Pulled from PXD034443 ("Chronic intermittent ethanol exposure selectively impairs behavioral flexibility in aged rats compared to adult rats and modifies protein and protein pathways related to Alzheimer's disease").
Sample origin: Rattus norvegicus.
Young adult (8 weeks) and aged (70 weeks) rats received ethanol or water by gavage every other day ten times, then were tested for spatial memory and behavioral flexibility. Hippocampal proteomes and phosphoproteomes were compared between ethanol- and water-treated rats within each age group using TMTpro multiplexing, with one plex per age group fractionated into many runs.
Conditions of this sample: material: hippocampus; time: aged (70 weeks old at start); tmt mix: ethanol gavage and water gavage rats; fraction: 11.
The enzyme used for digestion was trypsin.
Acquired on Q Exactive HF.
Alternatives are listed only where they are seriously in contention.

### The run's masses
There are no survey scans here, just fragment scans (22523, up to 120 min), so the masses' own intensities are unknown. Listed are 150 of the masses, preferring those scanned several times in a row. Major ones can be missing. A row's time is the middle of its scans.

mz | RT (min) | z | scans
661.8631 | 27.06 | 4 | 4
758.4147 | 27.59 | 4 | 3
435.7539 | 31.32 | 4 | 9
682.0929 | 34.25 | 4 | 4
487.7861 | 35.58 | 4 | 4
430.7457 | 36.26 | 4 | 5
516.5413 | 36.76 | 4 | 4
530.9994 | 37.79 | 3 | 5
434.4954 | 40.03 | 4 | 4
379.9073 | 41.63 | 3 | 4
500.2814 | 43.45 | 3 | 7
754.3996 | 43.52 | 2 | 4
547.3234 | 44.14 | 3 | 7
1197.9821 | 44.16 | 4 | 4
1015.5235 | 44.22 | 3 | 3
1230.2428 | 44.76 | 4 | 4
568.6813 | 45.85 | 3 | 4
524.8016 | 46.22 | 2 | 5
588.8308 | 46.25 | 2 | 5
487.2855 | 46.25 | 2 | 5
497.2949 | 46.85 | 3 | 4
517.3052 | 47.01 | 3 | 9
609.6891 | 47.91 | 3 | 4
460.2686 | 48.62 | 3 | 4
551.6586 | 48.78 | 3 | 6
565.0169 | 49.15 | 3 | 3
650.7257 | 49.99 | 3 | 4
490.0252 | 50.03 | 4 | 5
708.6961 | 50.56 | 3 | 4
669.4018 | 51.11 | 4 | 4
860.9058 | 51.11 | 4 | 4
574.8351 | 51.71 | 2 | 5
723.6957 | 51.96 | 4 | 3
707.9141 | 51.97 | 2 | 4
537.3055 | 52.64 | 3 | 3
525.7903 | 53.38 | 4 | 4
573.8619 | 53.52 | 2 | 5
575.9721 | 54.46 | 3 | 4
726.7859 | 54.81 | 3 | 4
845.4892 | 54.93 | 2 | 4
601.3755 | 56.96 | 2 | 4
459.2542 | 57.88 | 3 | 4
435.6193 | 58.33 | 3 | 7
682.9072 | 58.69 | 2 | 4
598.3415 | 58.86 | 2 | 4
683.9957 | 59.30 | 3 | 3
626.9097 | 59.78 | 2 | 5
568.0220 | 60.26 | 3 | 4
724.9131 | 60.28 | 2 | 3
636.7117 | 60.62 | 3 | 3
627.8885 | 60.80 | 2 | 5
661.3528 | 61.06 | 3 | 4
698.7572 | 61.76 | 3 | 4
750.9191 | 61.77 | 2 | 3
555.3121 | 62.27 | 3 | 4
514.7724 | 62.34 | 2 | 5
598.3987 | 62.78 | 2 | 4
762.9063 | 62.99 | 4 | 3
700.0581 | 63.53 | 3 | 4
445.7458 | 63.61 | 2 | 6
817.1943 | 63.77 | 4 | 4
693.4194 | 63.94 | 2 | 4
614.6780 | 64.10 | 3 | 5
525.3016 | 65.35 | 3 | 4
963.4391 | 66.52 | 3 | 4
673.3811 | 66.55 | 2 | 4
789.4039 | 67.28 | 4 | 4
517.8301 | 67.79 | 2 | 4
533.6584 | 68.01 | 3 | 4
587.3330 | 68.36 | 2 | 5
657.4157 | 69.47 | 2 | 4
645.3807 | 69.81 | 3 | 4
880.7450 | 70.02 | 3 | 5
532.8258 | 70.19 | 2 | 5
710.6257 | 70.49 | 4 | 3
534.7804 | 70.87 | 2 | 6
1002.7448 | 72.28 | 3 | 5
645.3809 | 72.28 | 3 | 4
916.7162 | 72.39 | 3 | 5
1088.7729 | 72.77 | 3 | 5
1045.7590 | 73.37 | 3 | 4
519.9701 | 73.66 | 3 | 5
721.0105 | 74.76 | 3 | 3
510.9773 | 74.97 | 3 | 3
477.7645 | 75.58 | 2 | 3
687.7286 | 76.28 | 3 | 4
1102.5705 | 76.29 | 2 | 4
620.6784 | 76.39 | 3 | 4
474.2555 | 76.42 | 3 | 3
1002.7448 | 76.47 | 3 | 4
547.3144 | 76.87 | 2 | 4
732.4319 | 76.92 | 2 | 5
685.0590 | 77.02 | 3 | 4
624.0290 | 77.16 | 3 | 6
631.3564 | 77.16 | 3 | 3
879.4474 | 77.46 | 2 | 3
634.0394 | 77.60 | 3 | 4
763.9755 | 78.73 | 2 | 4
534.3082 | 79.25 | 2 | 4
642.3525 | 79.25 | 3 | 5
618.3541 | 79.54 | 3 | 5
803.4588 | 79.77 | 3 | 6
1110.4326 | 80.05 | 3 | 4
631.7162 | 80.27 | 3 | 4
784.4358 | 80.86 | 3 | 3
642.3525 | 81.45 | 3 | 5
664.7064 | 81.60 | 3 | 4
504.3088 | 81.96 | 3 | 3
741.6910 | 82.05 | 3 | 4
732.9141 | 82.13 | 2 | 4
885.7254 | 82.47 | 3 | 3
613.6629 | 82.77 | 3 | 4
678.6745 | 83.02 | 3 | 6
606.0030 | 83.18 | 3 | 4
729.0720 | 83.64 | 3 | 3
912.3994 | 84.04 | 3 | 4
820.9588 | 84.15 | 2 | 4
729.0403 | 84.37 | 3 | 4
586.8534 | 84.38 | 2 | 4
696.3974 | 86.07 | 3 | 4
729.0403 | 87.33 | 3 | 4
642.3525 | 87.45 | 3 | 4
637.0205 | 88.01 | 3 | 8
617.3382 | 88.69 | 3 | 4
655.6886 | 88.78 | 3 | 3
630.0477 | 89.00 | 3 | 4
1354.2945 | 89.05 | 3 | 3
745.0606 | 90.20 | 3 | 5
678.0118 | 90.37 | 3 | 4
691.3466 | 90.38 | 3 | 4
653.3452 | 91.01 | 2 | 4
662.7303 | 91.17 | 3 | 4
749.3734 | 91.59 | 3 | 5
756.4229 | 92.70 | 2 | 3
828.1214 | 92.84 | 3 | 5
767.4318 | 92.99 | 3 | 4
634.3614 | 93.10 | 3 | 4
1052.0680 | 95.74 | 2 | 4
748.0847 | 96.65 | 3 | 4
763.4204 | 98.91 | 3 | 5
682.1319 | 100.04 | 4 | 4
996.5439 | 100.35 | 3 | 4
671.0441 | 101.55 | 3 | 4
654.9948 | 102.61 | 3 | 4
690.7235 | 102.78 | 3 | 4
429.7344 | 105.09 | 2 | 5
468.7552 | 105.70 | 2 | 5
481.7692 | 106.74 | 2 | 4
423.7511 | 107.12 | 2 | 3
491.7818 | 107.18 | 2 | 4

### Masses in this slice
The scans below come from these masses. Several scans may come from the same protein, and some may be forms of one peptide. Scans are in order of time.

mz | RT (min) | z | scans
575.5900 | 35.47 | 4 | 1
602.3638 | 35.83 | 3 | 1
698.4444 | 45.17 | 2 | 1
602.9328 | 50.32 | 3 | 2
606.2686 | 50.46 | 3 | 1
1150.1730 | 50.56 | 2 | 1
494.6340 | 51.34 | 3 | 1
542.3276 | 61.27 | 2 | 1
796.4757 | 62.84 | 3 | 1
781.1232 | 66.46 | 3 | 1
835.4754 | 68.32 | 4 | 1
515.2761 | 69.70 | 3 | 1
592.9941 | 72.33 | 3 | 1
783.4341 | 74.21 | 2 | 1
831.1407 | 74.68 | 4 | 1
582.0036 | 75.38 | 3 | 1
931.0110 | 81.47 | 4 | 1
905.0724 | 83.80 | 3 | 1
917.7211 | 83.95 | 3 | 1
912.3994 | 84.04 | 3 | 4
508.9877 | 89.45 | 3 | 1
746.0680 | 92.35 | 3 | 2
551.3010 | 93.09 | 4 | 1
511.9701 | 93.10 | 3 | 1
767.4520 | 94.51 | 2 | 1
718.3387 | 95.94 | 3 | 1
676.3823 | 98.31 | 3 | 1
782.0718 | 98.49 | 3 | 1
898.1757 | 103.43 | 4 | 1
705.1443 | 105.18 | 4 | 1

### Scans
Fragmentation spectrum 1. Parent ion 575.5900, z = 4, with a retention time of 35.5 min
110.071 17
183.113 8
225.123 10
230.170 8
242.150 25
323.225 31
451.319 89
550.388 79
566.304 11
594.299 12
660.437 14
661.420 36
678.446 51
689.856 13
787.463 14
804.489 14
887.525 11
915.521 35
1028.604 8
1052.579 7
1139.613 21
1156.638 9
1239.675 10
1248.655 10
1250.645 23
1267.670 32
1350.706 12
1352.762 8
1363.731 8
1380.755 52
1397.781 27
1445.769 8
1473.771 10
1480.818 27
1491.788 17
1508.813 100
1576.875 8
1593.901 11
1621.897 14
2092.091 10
Call: [TMTpro]-LQQSHPLSANQIQVK[TMTpro] 0.90
Source protein: Spectrin alpha chain, non-erythrocytic 1 (Sptan1, P16086)
Ions assigned:
- y1, 451.319
- y2, 550.388
- y3, 678.446
- b10, 1380.755
- b11, 1508.813
- b12, 1621.897
- y3-18, 660.437
- y3-17, 661.420
- b10-17, 1363.731
- b11-17, 1491.788
- a10, 1352.762
- a11, 1480.818
- a12, 1593.901
- internal-QI, 242.150
- imm H, 110.071

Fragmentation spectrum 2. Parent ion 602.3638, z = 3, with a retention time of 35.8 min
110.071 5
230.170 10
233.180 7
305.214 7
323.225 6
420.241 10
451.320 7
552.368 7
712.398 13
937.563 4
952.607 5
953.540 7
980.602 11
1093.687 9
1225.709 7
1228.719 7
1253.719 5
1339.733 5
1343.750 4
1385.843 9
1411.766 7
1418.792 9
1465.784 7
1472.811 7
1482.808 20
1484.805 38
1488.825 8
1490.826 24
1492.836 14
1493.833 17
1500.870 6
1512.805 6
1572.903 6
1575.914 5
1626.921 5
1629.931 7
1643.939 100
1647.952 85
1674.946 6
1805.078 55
Call: [TMTpro]-DK[TMTpro]GAIC[Carbamidomethyl]TK[TMTpro] 0.90
Source protein: Megakaryocyte-associated tyrosine-protein kinase (Matk, P41243)
Ions assigned:
- y1, 451.320
- y2, 552.368
- y3, 712.398
- y6, 953.540
- y7, 1385.843
- b1, 420.241
- b4, 980.602
- b5, 1093.687
- b6, 1253.719
- a4, 952.607
- precursor, 1805.078
- whole tag, 305.214

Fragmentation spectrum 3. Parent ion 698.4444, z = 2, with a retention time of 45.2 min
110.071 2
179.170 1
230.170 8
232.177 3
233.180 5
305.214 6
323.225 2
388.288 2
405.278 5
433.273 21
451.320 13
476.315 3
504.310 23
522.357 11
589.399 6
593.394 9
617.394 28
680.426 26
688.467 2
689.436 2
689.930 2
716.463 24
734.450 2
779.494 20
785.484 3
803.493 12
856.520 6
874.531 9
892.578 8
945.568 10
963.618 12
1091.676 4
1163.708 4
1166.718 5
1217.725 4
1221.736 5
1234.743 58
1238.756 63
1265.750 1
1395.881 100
Call: [TMTpro]-QAIVSAAK[TMTpro] 0.99
Source protein: Copine 3 (Cpne3, D3ZLA3)
Ions assigned:
- y1, 451.320
- y2, 522.357
- y3, 593.394
- y4, 680.426
- y5, 779.494
- y6, 892.578
- y7, 963.618
- b1, 433.273
- b2, 504.310
- b3, 617.394
- b4, 716.463
- b5, 803.493
- b6, 874.531
- b7, 945.568
- b5-18, 785.484
- b6-18, 856.520
- a1, 405.278
- a2, 476.315
- a3, 589.399
- a4, 688.467
- precursor-18^2, 689.436
- precursor-17^2, 689.930
- precursor, 1395.881
- whole tag, 305.214

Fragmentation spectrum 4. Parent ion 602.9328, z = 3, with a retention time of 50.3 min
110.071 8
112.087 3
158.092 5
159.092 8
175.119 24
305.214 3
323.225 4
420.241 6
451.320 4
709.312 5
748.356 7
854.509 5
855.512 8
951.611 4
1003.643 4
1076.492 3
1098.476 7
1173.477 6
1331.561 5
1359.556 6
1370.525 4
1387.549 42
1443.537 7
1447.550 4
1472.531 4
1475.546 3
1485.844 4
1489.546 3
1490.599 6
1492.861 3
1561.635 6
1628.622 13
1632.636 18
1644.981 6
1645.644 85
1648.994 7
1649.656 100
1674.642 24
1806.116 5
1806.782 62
Call: [TMTpro]-DC[Carbamidomethyl]EQAENWMAAR + a sodium ion in place of a proton (+21.982 Da) (site open) 0.90
Source protein: Spectrin alpha chain, non-erythrocytic 1 (Sptan1, P16086)
Ions assigned:
- y1, 175.119
- y6, 748.356
- y9, 1076.492
- y11, 1387.549
- b1, 420.241
- b7, 1173.477
- b8, 1359.556
- b9, 1490.599
- b10, 1561.635
- y1-17, 158.092
- y11-17, 1370.525
- a8, 1331.561
- precursor, 1806.782
- imm R-17, 112.087
- imm W, 159.092
- whole tag, 305.214

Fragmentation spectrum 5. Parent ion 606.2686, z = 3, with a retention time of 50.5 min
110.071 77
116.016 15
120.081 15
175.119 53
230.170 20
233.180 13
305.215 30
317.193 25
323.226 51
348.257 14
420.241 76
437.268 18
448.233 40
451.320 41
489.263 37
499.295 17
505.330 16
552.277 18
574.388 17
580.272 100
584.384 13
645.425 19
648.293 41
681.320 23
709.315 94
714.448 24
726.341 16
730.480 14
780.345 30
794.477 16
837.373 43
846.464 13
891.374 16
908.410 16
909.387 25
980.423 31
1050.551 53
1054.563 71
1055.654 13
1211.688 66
Call: [TMTpro]-DC[Carbamidomethyl]EQAENW[Dioxidation]MAAR 0.85 or none of these 0.15
Source protein: Spectrin alpha chain, non-erythrocytic 1 (Sptan1, P16086)
Ions assigned:
- y1, 175.119
- y3, 317.193
- y4, 448.233
- y6, 780.345
- y7, 909.387
- y8, 980.423
- b1, 420.241
- b2, 580.272
- b3, 709.315
- b4, 837.373
- b5, 908.410
- a2, 552.277
- a3, 681.320
- whole tag, 305.215

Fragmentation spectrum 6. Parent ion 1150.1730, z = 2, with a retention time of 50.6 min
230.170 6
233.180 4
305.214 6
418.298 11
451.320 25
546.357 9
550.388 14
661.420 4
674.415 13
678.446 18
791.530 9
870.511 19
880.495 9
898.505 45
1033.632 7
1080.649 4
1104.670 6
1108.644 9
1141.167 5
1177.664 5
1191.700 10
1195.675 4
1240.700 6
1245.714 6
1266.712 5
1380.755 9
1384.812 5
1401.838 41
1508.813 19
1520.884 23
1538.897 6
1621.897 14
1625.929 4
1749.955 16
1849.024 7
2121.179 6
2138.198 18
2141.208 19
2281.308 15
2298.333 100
Same neutral mass as scan 1, at another charge, but 15 min later. The peaks in common include scan 1's b10, b11, b12, y1, y2 and y3.
Call: [TMTpro]-LQQSHPLSANQIQVK[TMTpro] 0.99
Source protein: Spectrin alpha chain, non-erythrocytic 1 (Sptan1, P16086)
Ions assigned:
- y1, 451.320
- y2, 550.388
- y3, 678.446
- y4, 791.530
- y6, 1033.632
- y7, 1104.670
- y8, 1191.700
- y10, 1401.838
- y11, 1538.897
- y12, 1625.929
- b1, 418.298
- b2, 546.357
- b3, 674.415
- b5, 898.505
- b7, 1108.644
- b8, 1195.675
- b9, 1266.712
- b10, 1380.755
- b11, 1508.813
- b12, 1621.897
- b13, 1749.955
- b14, 1849.024
- y3-17, 661.420
- y10-17, 1384.812
- y11-18, 1520.884
- b5-18, 880.495
- b8-18, 1177.664
- a5, 870.511
- a7, 1080.649
- precursor-18^2, 1141.167
- whole tag, 305.214

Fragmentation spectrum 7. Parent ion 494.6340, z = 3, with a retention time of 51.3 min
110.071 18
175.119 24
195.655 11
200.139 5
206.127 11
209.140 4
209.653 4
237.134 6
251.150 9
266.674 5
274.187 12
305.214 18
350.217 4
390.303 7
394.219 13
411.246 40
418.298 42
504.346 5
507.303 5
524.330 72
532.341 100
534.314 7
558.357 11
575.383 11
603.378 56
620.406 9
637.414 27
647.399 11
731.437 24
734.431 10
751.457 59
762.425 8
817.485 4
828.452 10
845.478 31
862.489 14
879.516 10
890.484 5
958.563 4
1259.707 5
Call: [TMTpro]-LNAQNIIHVR 0.99
Source protein: Tetraspanin (Tspan15, B0BN23)
Ions assigned:
- y1, 175.119
- y2, 274.187
- y3, 411.246
- y3^2, 206.127
- y4, 524.330
- y5, 637.414
- y6, 751.457
- y7, 879.516
- b1, 418.298
- b2, 532.341
- b3, 603.378
- b4, 731.437
- b5, 845.478
- b6, 958.563
- y3-17, 394.219
- y4-17, 507.303
- y6-17, 734.431
- y7-17, 862.489
- b5-17, 828.452
- a1, 390.303
- a2, 504.346
- a3, 575.383
- a5, 817.485
- internal-HV-28, 209.140
- internal-HV, 237.134
- internal-IH, 251.150
- internal-IHV, 350.217
- imm H, 110.071
- whole tag, 305.214

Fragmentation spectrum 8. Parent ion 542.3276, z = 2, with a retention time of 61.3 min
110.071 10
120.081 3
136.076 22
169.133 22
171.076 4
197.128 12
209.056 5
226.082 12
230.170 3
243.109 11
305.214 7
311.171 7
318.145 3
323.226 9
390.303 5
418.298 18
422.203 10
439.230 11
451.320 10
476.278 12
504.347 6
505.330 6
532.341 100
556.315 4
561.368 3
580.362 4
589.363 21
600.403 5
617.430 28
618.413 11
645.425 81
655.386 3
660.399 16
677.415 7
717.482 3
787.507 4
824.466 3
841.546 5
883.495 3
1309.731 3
Call: [TMTpro]-VQIPVSH 0.55 or none of these 0.45
Source protein: Tight junction protein ZO-1 (Tjp1, A0A0G2K2P5), if the peptide is right
Ions assigned:
- y2, 243.109
- y4, 439.230
- b2, 532.341
- b3, 645.425
- b5, 841.546
- a2, 504.347
- a3, 617.430
- internal-PV-28, 169.133
- internal-PV, 197.128
- imm H, 110.071
- whole tag, 305.214

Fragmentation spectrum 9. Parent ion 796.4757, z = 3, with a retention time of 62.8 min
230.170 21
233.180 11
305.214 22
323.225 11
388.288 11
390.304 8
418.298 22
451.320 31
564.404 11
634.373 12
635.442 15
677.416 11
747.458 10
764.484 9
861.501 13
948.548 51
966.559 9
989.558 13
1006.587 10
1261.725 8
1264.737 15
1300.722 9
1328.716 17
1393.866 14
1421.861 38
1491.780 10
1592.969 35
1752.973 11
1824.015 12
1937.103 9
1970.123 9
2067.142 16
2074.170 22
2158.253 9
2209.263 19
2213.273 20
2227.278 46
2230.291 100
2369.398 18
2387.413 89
Call: [TMTpro]-LSELNQK[TMTpro]W[Oxidation]EALK[TMTpro] 0.90
Source protein: Spectrin alpha chain, non-erythrocytic 1 (Sptan1, P16086)
Ions assigned:
- y1, 451.320
- y2, 564.404
- y3, 635.442
- y4, 764.484
- y5, 966.559
- y11, 1970.123
- b1, 418.298
- b3, 634.373
- b4, 747.458
- b5, 861.501
- b6, 989.558
- b7, 1421.861
- b9, 1752.973
- b10, 1824.015
- b11, 1937.103
- y5-18, 948.548
- a1, 390.304
- a7, 1393.866
- precursor, 2387.413
- whole tag, 305.214

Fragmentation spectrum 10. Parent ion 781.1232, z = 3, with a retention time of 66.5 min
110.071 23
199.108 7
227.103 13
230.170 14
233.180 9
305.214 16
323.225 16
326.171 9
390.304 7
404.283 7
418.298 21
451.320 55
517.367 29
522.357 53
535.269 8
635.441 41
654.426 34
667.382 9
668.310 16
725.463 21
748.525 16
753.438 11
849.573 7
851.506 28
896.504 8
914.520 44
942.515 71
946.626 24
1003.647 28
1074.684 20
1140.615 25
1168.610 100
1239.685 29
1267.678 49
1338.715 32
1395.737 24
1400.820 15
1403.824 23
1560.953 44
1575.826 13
Call: [TMTpro]-IVHAGC[Carbamidomethyl]PEVAGPTLLAK[TMTpro] 0.99
Source protein: trans-L-3-hydroxyproline dehydratase (L3hypdh, A6HC29)
Ions assigned:
- y1, 451.320
- y2, 522.357
- y3, 635.441
- y4, 748.525
- y5, 849.573
- y6, 946.626
- y7, 1003.647
- y8, 1074.684
- b1, 418.298
- b2, 517.367
- b3, 654.426
- b4, 725.463
- b6, 942.515
- b8, 1168.610
- b9, 1267.678
- b10, 1338.715
- b11, 1395.737
- b13-18, 1575.826
- a1, 390.304
- a6, 914.520
- a8, 1140.615
- a9, 1239.685
- internal-PT, 199.108
- internal-PE, 227.103
- internal-PEV, 326.171
- imm H, 110.071
- whole tag, 305.214

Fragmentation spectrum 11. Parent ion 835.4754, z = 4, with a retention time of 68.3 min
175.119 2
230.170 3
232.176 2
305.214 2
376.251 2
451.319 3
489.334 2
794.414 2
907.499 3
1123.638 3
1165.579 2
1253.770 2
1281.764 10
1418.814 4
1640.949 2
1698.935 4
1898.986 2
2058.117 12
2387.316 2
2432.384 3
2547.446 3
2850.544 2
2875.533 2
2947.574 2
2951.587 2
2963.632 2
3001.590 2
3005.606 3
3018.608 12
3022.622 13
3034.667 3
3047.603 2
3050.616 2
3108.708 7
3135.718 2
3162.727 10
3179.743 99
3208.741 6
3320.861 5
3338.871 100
Call: [TMTpro]-ALSSEGK[TMTpro]PYVTK[TMTpro]EELYQNLTR 0.99
Source protein: Spectrin alpha chain, non-erythrocytic 1 (Sptan1, P16086)
Ions assigned:
- y1, 175.119
- y6, 794.414
- y7, 907.499
- y9, 1165.579
- y11, 1698.935
- y14, 2058.117
- y16, 2547.446
- y19, 2850.544
- y20, 2963.632
- b1, 376.251
- b2, 489.334
- b7, 1281.764
- b10, 1640.949
- b14, 2432.384
- a7, 1253.770
- precursor, 3338.871
- whole tag, 305.214

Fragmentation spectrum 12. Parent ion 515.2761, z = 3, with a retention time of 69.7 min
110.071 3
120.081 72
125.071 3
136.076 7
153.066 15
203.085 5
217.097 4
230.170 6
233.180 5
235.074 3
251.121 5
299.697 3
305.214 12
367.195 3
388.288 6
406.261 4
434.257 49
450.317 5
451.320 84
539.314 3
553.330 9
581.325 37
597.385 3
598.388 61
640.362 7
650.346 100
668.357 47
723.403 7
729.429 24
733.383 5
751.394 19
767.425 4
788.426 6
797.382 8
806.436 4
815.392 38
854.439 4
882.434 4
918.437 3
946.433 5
Call: [TMTpro]-EFSM[Oxidation]MFK[TMTpro] 0.99
Source protein: Spectrin alpha chain, non-erythrocytic 1 (Sptan1, P16086)
Ions assigned:
- y1, 451.320
- y2, 598.388
- y2^2, 299.697
- y3, 729.429
- b1, 434.257
- b2, 581.325
- b3, 668.357
- b4, 815.392
- b5, 946.433
- b3-18, 650.346
- b4-64, 751.394
- b4-18, 797.382
- b5-64, 882.434
- a1, 406.261
- a2, 553.330
- a3, 640.362
- a5, 918.437
- internal-SM[Oxidation], 235.074
- imm F, 120.081
- whole tag, 305.214

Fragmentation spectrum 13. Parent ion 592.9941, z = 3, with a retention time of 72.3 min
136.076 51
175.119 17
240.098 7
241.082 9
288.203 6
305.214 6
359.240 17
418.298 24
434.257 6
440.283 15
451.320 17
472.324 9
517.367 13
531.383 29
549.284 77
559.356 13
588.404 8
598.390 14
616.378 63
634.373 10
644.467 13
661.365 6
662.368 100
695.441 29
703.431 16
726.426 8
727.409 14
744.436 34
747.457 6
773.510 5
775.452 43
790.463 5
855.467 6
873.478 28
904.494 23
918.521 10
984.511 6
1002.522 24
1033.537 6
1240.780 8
Call: [TMTpro]-EN[Deamidated]LLEEQGSIALR 0.99
Source protein: Spectrin alpha chain, non-erythrocytic 1 (Sptan1, P16086)
Ions assigned:
- y1, 175.119
- y2, 288.203
- y3, 359.240
- y4, 472.324
- y5, 559.356
- y6, 616.378
- y7, 744.436
- y8, 873.478
- y9, 1002.522
- b1, 434.257
- b2, 549.284
- b3, 662.368
- b4, 775.452
- b5, 904.494
- b6, 1033.537
- y7-18, 726.426
- y7-17, 727.409
- y8-18, 855.467
- y9-18, 984.511
- a3, 634.373
- a4, 747.457
- whole tag, 305.214

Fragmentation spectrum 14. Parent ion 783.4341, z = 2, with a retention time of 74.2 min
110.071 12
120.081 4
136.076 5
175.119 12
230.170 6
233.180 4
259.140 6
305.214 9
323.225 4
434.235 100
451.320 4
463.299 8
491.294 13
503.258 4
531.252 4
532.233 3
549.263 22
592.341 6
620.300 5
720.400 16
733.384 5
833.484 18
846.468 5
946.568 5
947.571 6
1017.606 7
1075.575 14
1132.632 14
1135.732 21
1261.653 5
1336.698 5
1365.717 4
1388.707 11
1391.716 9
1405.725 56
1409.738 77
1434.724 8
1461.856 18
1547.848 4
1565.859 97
Call: [TMTpro]-WTQLLAN[Deamidated]SATR 0.99
Source protein: Spectrin alpha chain, non-erythrocytic 1 (Sptan1, P16086)
Ions assigned:
- y1, 175.119
- y4, 434.235
- y5, 549.263
- y6, 620.300
- y7, 733.384
- y8, 846.468
- y10, 1075.575
- b1, 491.294
- b2, 592.341
- b3, 720.400
- b4, 833.484
- b5, 946.568
- b6, 1017.606
- b7, 1132.632
- y2-17, 259.140
- y5-18, 531.252
- y5-17, 532.233
- a1, 463.299
- precursor, 1565.859
- whole tag, 305.214

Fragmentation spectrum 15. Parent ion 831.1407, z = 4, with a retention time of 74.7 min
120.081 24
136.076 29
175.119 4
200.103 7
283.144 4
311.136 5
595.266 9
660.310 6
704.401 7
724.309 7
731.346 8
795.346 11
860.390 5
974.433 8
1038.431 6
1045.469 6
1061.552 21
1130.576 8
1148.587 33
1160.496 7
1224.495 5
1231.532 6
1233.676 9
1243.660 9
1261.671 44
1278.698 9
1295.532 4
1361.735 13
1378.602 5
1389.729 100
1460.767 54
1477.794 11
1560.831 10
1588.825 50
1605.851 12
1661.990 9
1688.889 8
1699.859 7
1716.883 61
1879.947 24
Call: [TMTpro]-RQDLEDSLQAQQYFADANEAESWM[Oxidation]R 0.99
Source protein: Spectrin alpha chain, non-erythrocytic 1 (Sptan1, P16086)
Ions assigned:
- y1, 175.119
- y4, 595.266
- y5, 724.309
- y6, 795.346
- y8, 1038.431
- y10, 1224.495
- y11, 1295.532
- b3, 704.401
- b6, 1061.552
- b7, 1148.587
- b8, 1261.671
- b9, 1389.729
- b10, 1460.767
- b11, 1588.825
- b12, 1716.883
- b13, 1879.947
- y5-64, 660.310
- y6-64, 731.346
- y7-64, 860.390
- y8-64, 974.433
- y9-64, 1045.469
- y10-64, 1160.496
- y11-64, 1231.532
- y12-64, 1378.602
- b7-18, 1130.576
- b8-18, 1243.660
- b12-17, 1699.859
- a8, 1233.676
- a9, 1361.735
- a11, 1560.831
- a12, 1688.889
- internal-QA, 200.103
- imm F, 120.081
- imm Y, 136.076

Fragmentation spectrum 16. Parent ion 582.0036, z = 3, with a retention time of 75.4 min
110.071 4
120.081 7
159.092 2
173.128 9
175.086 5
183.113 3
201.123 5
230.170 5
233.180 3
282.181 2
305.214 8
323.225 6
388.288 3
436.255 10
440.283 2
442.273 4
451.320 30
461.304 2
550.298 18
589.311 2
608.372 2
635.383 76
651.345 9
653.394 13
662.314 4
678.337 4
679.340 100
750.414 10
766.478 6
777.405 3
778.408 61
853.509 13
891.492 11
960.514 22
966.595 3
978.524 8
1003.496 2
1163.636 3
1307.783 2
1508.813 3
Call: [TMTpro]-MNEVISLW[Oxidation]K[TMTpro] 0.90
Source protein: Spectrin alpha chain, non-erythrocytic 1 (Sptan1, P16086)
Ions assigned:
- y1, 451.320
- y2, 653.394
- y3, 766.478
- y4, 853.509
- y5, 966.595
- b1, 436.255
- b2, 550.298
- b3, 679.340
- b4, 778.408
- b5, 891.492
- b6, 978.524
- y2-18, 635.383
- b3-17, 662.314
- b6-18, 960.514
- a3, 651.345
- a4, 750.414
- internal-IS-28, 173.128
- internal-IS-18, 183.113
- internal-IS, 201.123
- imm W, 159.092
- whole tag, 305.214

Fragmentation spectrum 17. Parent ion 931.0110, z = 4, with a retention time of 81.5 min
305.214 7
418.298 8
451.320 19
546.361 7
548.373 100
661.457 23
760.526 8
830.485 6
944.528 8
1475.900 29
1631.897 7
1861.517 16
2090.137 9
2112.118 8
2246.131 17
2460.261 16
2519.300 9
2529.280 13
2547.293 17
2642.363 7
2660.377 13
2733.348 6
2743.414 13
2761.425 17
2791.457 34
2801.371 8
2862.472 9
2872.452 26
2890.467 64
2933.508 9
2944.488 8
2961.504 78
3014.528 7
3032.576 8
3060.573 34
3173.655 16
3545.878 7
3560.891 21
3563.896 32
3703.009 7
Call: [TMTpro]-IQFHNVK[TMTpro]PEC[Carbamidomethyl]LDAYNSLTEAVLPK[TMTpro] + a sodium ion in place of a proton (+21.982 Da) (site open) 0.90
Source protein: Nipsnap homolog 1 (Nipsnap1, A0A8I6ALY8)
Ions assigned:
- y1, 451.320
- y2, 548.373
- y3, 661.457
- y4, 760.526
- y17, 2246.131
- b1, 418.298
- b2, 546.361
- b4, 830.485
- b5, 944.528
- b7, 1475.900
- b12, 2112.118
- b15, 2460.261
- b16, 2547.293
- b17, 2660.377
- b18, 2761.425
- b19, 2890.467
- b20, 2961.504
- b21, 3060.573
- b22, 3173.655
- b16-18, 2529.280
- b17-18, 2642.363
- b18-18, 2743.414
- b19-18, 2872.452
- b20-17, 2944.488
- a16, 2519.300
- a19, 2862.472
- a20, 2933.508
- a21, 3032.576
- whole tag, 305.214

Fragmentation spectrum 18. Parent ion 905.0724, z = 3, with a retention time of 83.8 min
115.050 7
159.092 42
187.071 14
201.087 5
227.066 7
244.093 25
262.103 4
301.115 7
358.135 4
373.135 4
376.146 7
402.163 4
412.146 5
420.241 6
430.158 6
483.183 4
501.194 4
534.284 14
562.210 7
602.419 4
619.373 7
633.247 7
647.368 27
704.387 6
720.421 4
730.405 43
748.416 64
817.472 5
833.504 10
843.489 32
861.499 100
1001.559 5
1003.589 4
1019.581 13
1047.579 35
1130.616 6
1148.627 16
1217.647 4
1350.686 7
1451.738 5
Call: [TMTpro]-DNLTLWTSDTQGDEAEAGEGGEN 0.99
Source protein: 14-3-3 protein zeta/delta (Ywhaz, P63102)
Ions assigned:
- y2, 262.103
- y4, 376.146
- y6, 562.210
- y7, 633.247
- b1, 420.241
- b2, 534.284
- b3, 647.368
- b4, 748.416
- b5, 861.499
- b6, 1047.579
- b7, 1148.627
- b9, 1350.686
- b10, 1451.738
- y1-18, 115.050
- y2-18, 244.093
- y3-18, 301.115
- y4-18, 358.135
- b4-18, 730.405
- b5-18, 843.489
- b7-18, 1130.616
- b8-18, 1217.647
- a3, 619.373
- a4, 720.421
- a5, 833.504
- a6, 1019.581
- internal-GE, 187.071
- internal-EA, 201.087
- internal-GDEA, 373.135
- internal-DTQG, 402.163
- internal-QGDE, 430.158
- imm W, 159.092

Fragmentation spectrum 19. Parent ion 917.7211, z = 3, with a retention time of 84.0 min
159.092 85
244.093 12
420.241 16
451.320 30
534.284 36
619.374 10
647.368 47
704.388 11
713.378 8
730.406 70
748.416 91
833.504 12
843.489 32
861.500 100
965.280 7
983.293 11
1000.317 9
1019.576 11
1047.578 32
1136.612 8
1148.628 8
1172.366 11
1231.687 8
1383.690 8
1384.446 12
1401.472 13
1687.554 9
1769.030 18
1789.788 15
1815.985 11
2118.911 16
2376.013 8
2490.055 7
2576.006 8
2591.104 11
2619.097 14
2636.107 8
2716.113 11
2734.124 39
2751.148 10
Relative to scan 18, the neutral mass is about 37.95 Da heavier. The peaks in common include that scan's b1, b2, b3, b4, b5, b6 and b7.
Call: [TMTpro]-DNLTLWTSDTQGDEAEAGEGGEN with a calcium ion in place of two protons (+37.947 Da) (unlocalised) 0.90
Source protein: 14-3-3 protein zeta/delta (Ywhaz, P63102)
Ions assigned:
- y12, 1172.366
- y14, 1401.472
- b1, 420.241
- b2, 534.284
- b3, 647.368
- b4, 748.416
- b5, 861.500
- b6, 1047.578
- b7, 1148.628
- b13, 1789.788
- b16, 2118.911
- b19, 2376.013
- b21, 2490.055
- b22, 2619.097
- y2-18, 244.093
- y14-17, 1384.446
- y17-17, 1687.554
- b4-18, 730.406
- b5-18, 843.489
- a3, 619.374
- a5, 833.504
- a22, 2591.104
- precursor, 2751.148
- imm W, 159.092

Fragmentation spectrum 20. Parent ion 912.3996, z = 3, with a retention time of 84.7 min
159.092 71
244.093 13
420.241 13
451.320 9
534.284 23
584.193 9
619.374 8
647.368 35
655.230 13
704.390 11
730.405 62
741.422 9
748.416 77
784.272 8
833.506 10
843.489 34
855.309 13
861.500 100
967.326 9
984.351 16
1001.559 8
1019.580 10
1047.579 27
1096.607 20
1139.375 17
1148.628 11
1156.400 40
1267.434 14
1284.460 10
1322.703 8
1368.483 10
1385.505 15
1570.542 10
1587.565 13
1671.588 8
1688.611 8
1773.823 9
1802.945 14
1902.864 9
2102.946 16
Call: unknown

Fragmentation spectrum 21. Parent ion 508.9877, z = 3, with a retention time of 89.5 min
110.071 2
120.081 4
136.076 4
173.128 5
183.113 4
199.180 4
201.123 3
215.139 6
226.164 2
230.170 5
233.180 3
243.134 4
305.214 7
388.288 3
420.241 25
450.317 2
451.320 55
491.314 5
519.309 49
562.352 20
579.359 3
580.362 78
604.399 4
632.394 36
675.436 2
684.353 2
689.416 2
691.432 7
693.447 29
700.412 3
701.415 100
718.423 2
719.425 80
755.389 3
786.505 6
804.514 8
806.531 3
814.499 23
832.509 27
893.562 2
Call: [TMTpro]-DVLSLLEK[TMTpro] 0.99
Source protein: 14-3-3 protein zeta/delta (Ywhaz, P63102)
Ions assigned:
- y1, 451.320
- y1^2, 226.164
- y2, 580.362
- y3, 693.447
- y4, 806.531
- y5, 893.562
- b1, 420.241
- b2, 519.309
- b3, 632.394
- b4, 719.425
- b5, 832.509
- y2-18, 562.352
- y3-18, 675.436
- b4-18, 701.415
- b5-18, 814.499
- a2, 491.314
- a3, 604.399
- a4, 691.432
- a5, 804.514
- internal-LS-28, 173.128
- internal-LS-18, 183.113
- internal-LS, 201.123
- internal-LE-28, 215.139
- internal-LE, 243.134
- whole tag, 305.214

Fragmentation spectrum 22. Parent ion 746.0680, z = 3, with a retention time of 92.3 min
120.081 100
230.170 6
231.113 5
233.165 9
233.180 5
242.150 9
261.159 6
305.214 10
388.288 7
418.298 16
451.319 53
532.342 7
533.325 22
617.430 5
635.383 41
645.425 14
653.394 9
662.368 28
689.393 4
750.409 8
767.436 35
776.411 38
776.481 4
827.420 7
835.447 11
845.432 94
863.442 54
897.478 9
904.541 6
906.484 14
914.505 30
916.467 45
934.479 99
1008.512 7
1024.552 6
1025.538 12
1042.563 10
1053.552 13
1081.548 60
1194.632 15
Call: [TMTpro]-LDENSAFLQFNW[Oxidation]K[TMTpro] 0.90
Source protein: Spectrin alpha chain, non-erythrocytic 1 (Sptan1, P16086)
Ions assigned:
- y1, 451.319
- y2, 653.394
- y3, 767.436
- y4, 914.505
- y5, 1042.563
- b1, 418.298
- b2, 533.325
- b3, 662.368
- b4, 776.411
- b5, 863.442
- b6, 934.479
- b7, 1081.548
- b8, 1194.632
- y2-18, 635.383
- y3-17, 750.409
- y4-17, 897.478
- y5-17, 1025.538
- b5-18, 845.432
- b6-18, 916.467
- a5, 835.447
- a6, 906.484
- a7, 1053.552
- internal-FL-28, 233.165
- internal-LQ, 242.150
- internal-FL, 261.159
- imm F, 120.081
- whole tag, 305.214

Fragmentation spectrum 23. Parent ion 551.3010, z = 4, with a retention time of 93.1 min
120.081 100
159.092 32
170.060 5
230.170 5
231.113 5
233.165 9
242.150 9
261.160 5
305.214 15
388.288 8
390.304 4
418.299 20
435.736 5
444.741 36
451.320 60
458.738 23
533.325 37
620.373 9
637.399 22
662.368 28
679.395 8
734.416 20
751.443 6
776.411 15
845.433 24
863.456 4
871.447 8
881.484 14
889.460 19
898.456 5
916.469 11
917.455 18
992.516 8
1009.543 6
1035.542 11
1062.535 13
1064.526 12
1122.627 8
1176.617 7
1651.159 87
Compared with scan 22, the neutral mass is about 34.01 Da lighter. Shared peaks include that scan's b1, b2, b3, b4 and y1.
Call: [TMTpro]-LDENS[Dehydrated]AFLQFNWK[TMTpro] 0.85 or none of these 0.15
Source protein: Spectrin alpha chain, non-erythrocytic 1 (Sptan1, P16086)
Ions assigned:
- y1, 451.320
- y2, 637.399
- y3, 751.443
- b1, 418.299
- b2, 533.325
- b3, 662.368
- b4, 776.411
- b5, 845.433
- b6, 916.469
- b8, 1176.617
- y2-17, 620.373
- y3-17, 734.416
- y4-17, 881.484
- y5-17, 1009.543
- y6-17, 1122.627
- b6-18, 898.456
- a1, 390.304
- internal-FL-28, 233.165
- internal-LQ, 242.150
- internal-FL, 261.160
- imm F, 120.081
- imm W, 159.092
- whole tag, 305.214

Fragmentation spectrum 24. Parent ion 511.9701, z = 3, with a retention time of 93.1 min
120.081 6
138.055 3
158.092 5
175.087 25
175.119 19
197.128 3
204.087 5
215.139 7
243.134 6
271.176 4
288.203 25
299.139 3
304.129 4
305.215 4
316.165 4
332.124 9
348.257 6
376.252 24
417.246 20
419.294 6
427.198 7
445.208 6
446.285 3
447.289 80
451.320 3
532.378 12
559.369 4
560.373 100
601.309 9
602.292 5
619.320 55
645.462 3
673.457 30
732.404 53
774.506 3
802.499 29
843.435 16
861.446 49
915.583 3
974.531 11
Call: [TMTpro]-AALLELW[Oxidation]ELR 0.90
Source protein: Spectrin alpha chain, non-erythrocytic 1 (Sptan1, P16086)
Ions assigned:
- y1, 175.119
- y2, 288.203
- y3, 417.246
- y4, 619.320
- y5, 732.404
- y6, 861.446
- y7, 974.531
- b1, 376.252
- b2, 447.289
- b3, 560.373
- b4, 673.457
- b5, 802.499
- b6, 915.583
- y1-17, 158.092
- y2-17, 271.176
- y4-18, 601.309
- y4-17, 602.292
- y6-18, 843.435
- a1, 348.257
- a2, 419.294
- a3, 532.378
- a4, 645.462
- a5, 774.506
- internal-LE-28, 215.139
- internal-LE, 243.134
- internal-W[Oxidation]E-28, 304.129
- internal-LW[Oxidation], 316.165
- internal-W[Oxidation]E, 332.124
- internal-ELW[Oxidation]-18, 427.198
- internal-ELW[Oxidation], 445.208
- whole tag, 305.215

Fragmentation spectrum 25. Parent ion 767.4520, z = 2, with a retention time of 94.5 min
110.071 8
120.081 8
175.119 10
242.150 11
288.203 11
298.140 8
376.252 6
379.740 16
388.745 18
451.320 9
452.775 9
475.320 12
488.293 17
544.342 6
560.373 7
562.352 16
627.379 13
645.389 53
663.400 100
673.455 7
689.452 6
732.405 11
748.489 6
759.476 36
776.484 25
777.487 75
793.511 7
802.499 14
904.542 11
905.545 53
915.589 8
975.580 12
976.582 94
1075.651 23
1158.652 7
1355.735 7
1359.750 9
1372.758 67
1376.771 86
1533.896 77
Call: [TMTpro]-AALLELW[Oxidation]ELR 0.40 or none of these 0.60
Source protein: Spectrin alpha chain, non-erythrocytic 1 (Sptan1, P16086), if the peptide is right
Ions assigned:
- y1, 175.119
- y2, 288.203
- y5, 732.405
- y9, 1158.652
- b1, 376.252
- b3, 560.373
- b4, 673.455
- b5, 802.499
- b6, 915.589
- precursor, 1533.896

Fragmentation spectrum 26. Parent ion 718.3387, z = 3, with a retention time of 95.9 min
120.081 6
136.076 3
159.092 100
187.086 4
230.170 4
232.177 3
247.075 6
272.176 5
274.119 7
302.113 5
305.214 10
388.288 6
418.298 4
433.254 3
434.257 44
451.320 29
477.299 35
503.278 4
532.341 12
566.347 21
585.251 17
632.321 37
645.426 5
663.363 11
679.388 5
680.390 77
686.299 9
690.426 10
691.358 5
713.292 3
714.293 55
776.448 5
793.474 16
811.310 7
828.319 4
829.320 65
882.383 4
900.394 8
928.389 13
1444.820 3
Call: [TMTpro]-EC[Trioxidation]EDVMDWINDK[TMTpro] 0.90
Source protein: Spectrin alpha chain, non-erythrocytic 1 (Sptan1, P16086)
Ions assigned:
- y1, 451.320
- y2, 566.347
- y3, 680.390
- y4, 793.474
- b1, 434.257
- b2, 585.251
- b3, 714.293
- b4, 829.320
- b5, 928.389
- y3-17, 663.363
- y4-17, 776.448
- b4-18, 811.310
- a3, 686.299
- a5, 900.394
- internal-MD, 247.075
- internal-DW-28, 274.119
- internal-DW, 302.113
- imm W, 159.092
- whole tag, 305.214

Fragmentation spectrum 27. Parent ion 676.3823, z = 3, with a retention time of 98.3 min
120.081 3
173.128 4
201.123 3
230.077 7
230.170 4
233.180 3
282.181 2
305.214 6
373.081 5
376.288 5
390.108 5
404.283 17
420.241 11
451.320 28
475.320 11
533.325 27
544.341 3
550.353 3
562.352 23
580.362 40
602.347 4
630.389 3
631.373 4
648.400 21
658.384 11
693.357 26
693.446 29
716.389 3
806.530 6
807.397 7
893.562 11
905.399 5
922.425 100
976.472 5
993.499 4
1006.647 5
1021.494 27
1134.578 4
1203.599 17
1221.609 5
Compared with scan 21, the neutral mass is about 502.18 Da heavier. The peaks in common include scan 21's b1, y1, y2, y3, y4 and y5. Shifted by that mass: scan 21's b2 to 1021.494 (b6 here), b3 to 1134.578 (b7 here), b4 to 1221.609 (b8 here).
Call: [TMTpro]-DIC[Carbamidomethyl]NDVLSLLEK[TMTpro] 0.99
Source protein: 14-3-3 protein zeta/delta (Ywhaz, P63102)
Ions assigned:
- y1, 451.320
- y2, 580.362
- y3, 693.446
- y4, 806.530
- y5, 893.562
- y6, 1006.647
- b1, 420.241
- b2, 533.325
- b3, 693.357
- b4, 807.397
- b5, 922.425
- b6, 1021.494
- b7, 1134.578
- b8, 1221.609
- y2-18, 562.352
- b5-17, 905.399
- b8-18, 1203.599
- a6, 993.499
- internal-LS-28, 173.128
- internal-LS, 201.123
- internal-ND, 230.077
- internal-C[Carbamidomethyl]ND, 390.108
- whole tag, 305.214

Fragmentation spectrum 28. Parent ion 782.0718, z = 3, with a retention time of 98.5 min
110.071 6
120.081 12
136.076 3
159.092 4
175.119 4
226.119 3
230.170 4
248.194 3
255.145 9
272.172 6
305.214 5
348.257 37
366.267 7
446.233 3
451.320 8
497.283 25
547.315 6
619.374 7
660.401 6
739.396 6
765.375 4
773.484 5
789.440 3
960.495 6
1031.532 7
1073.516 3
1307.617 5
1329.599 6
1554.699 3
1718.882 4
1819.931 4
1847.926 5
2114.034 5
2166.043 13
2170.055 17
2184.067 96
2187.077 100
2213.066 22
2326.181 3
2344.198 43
Call: [TMTpro]-NQLLLEFSFWNEPQPR + a sodium ion in place of a proton (+21.982 Da) (site open) 0.90
Source protein: Nipsnap homolog 1 (Nipsnap1, A0A8I6ALY8)
Ions assigned:
- y1, 175.119
- y2, 272.172
- y4, 497.283
- y8, 1073.516
- y10, 1307.617
- b2, 547.315
- b3, 660.401
- b4, 773.484
- b11, 1718.882
- b12, 1847.926
- y2-17, 255.145
- y12-17, 1554.699
- a12, 1819.931
- precursor, 2344.198
- imm F, 120.081
- imm W, 159.092
- whole tag, 305.214

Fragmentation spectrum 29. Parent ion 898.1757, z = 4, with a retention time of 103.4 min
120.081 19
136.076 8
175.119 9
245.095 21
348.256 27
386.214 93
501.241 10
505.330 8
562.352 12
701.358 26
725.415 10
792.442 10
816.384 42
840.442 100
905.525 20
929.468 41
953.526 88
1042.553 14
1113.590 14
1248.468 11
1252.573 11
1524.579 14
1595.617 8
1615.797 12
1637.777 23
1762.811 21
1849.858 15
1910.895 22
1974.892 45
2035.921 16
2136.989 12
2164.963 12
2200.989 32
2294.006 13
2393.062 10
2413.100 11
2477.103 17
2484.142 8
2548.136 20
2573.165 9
Call: [TMTpro]-SLGYDLPM[Oxidation]VEEGEPDPEFEAILDTVDPNR, carrying a sodium ion in place of a proton (+21.982 Da) at an undetermined site 0.85 or [TMTpro]-SLGYDLP[Oxidation]MVEEGEPDPEFEAILDTVDPNR + a sodium ion in place of a proton (+21.982 Da) (site open) 0.05
Too few site-determining ions to place the modification firmly.
Source protein: Spectrin alpha chain, non-erythrocytic 1 (Sptan1, P16086)
Ions assigned (top candidate):
- y1, 175.119
- y3, 386.214
- y4, 501.241
- y6, 701.358
- y7, 816.384
- y8, 929.468
- y9, 1042.553
- y10, 1113.590
- y14, 1615.797
- y16, 1849.858
- y18, 2035.921
- y19, 2164.963
- y20, 2294.006
- y21, 2393.062
- b2, 505.330
- b3, 562.352
- b4, 725.415
- b5, 840.442
- b6, 953.526
- b15, 1974.892
- b17, 2200.989
- b19, 2477.103
- b20, 2548.136
- y23-64, 2573.165
- b15-64, 1910.895
- b17-64, 2136.989
- b19-64, 2413.100
- b20-64, 2484.142
- internal-PM[Oxidation], 245.095
- imm F, 120.081
- imm Y, 136.076

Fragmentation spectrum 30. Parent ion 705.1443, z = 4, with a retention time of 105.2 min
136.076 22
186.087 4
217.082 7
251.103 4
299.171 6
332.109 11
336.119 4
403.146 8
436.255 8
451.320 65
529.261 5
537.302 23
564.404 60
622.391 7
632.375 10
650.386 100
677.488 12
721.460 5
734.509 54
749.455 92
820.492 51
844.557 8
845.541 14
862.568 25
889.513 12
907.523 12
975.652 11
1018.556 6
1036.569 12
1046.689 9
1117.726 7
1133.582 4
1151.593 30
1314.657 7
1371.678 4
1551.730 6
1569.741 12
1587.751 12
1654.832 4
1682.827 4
Call: [TMTpro]-MTLVASEDYGDTLAAIQGLLK[TMTpro] 0.99
Source protein: Spectrin alpha chain, non-erythrocytic 1 (Sptan1, P16086)
Ions assigned:
- y1, 451.320
- y2, 564.404
- y3, 677.488
- y4, 734.509
- y5, 862.568
- y6, 975.652
- y7, 1046.689
- y8, 1117.726
- b1, 436.255
- b2, 537.302
- b3, 650.386
- b4, 749.455
- b5, 820.492
- b6, 907.523
- b7, 1036.569
- b8, 1151.593
- b9, 1314.657
- b10, 1371.678
- b12, 1587.751
- y5-17, 845.541
- b3-18, 632.375
- b6-18, 889.513
- b7-18, 1018.556
- b8-18, 1133.582
- b12-18, 1569.741
- b13-18, 1682.827
- a3, 622.391
- a4, 721.460
- internal-QG, 186.087
- internal-SE, 217.082
- internal-IQG, 299.171
- internal-SED, 332.109
- internal-DYG, 336.119
- internal-ASED, 403.146
- imm Y, 136.076

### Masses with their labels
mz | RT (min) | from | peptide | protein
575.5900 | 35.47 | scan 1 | [TMTpro]-LQQSHPLSANQIQVK[TMTpro] | Sptan1
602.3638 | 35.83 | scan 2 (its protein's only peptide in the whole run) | [TMTpro]-DK[TMTpro]GAIC[Carbamidomethyl]TK[TMTpro] | Matk (rests on one peptide)
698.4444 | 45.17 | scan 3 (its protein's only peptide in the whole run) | [TMTpro]-QAIVSAAK[TMTpro] | Cpne3 (rests on one peptide)
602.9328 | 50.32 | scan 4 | [TMTpro]-DC[Carbamidomethyl]EQAENWMAAR, carrying a sodium ion in place of a proton (+21.982 Da) at an undetermined site | Sptan1
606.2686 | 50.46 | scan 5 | [TMTpro]-DC[Carbamidomethyl]EQAENW[Dioxidation]MAAR | Sptan1
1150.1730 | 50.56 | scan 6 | [TMTpro]-LQQSHPLSANQIQVK[TMTpro] | Sptan1
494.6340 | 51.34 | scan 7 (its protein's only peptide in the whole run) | [TMTpro]-LNAQNIIHVR | Tspan15 (rests on one peptide)
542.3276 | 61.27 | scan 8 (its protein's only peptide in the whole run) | [TMTpro]-VQIPVSH (uncertain) | Tjp1, if the peptide is right (rests on one peptide)
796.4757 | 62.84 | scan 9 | [TMTpro]-LSELNQK[TMTpro]W[Oxidation]EALK[TMTpro] | Sptan1
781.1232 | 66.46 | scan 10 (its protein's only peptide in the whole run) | [TMTpro]-IVHAGC[Carbamidomethyl]PEVAGPTLLAK[TMTpro] | L3hypdh (rests on one peptide)
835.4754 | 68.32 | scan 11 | [TMTpro]-ALSSEGK[TMTpro]PYVTK[TMTpro]EELYQNLTR | Sptan1
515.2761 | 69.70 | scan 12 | [TMTpro]-EFSM[Oxidation]MFK[TMTpro] | Sptan1
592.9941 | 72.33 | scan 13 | [TMTpro]-EN[Deamidated]LLEEQGSIALR | Sptan1
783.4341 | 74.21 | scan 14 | [TMTpro]-WTQLLAN[Deamidated]SATR | Sptan1
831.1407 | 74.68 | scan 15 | [TMTpro]-RQDLEDSLQAQQYFADANEAESWM[Oxidation]R | Sptan1
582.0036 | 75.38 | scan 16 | [TMTpro]-MNEVISLW[Oxidation]K[TMTpro] | Sptan1
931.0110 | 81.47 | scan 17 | [TMTpro]-IQFHNVK[TMTpro]PEC[Carbamidomethyl]LDAYNSLTEAVLPK[TMTpro], carrying a sodium ion in place of a proton (+21.982 Da) at an undetermined site | Nipsnap1
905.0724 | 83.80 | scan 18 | [TMTpro]-DNLTLWTSDTQGDEAEAGEGGEN | Ywhaz
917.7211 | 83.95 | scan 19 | [TMTpro]-DNLTLWTSDTQGDEAEAGEGGEN, carrying a calcium ion in place of two protons (+37.947 Da) at an undetermined site | Ywhaz
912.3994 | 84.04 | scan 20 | unknown | -
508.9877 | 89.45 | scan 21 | [TMTpro]-DVLSLLEK[TMTpro] | Ywhaz
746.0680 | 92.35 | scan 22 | [TMTpro]-LDENSAFLQFNW[Oxidation]K[TMTpro] | Sptan1
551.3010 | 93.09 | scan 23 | [TMTpro]-LDENS[Dehydrated]AFLQFNWK[TMTpro] | Sptan1
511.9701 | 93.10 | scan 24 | [TMTpro]-AALLELW[Oxidation]ELR | Sptan1
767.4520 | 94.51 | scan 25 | [TMTpro]-AALLELW[Oxidation]ELR (only a guess) | Sptan1, if the peptide is right
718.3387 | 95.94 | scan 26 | [TMTpro]-EC[Trioxidation]EDVMDWINDK[TMTpro] | Sptan1
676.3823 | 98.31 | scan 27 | [TMTpro]-DIC[Carbamidomethyl]NDVLSLLEK[TMTpro] | Ywhaz
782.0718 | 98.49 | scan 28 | [TMTpro]-NQLLLEFSFWNEPQPR and a sodium ion in place of a proton (+21.982 Da), position not fixed by the fragments | Nipsnap1
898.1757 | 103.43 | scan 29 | [TMTpro]-SLGYDLPM[Oxidation]VEEGEPDPEFEAILDTVDPNR plus a sodium ion in place of a proton (+21.982 Da), site not determined (site uncertain) | Sptan1
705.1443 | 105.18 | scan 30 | [TMTpro]-MTLVASEDYGDTLAAIQGLLK[TMTpro] | Sptan1

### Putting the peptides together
- Scans 1, 4, 5, 6, 9, 11, 12, 13, 14, 15, 16, 22, 23, 24, 26, 29 and 30: 14 peptides of Spectrin alpha chain, non-erythrocytic 1 (Sptan1, P16086). These scans cover residues 157-168, 321-335, 450-459, 653-661, 865-876, 883-907, 1033-1045, 1453-1464, 1890-1910, 1972-1984, 2065-2075, 2327-2333, 2354-2382 and 2415-2435 of its 2472 residues. Scan 25 may belong here too.
- Scans 17 and 28: 2 peptides of Nipsnap homolog 1 (Nipsnap1, A0A8I6ALY8). These scans cover residues 104-127 and 194-209 of its 314 residues.
- Scans 18, 19, 21 and 27: 3 peptides of 14-3-3 protein zeta/delta (Ywhaz, P63102). These scans cover residues 92-103 and 223-245 of its 245 residues.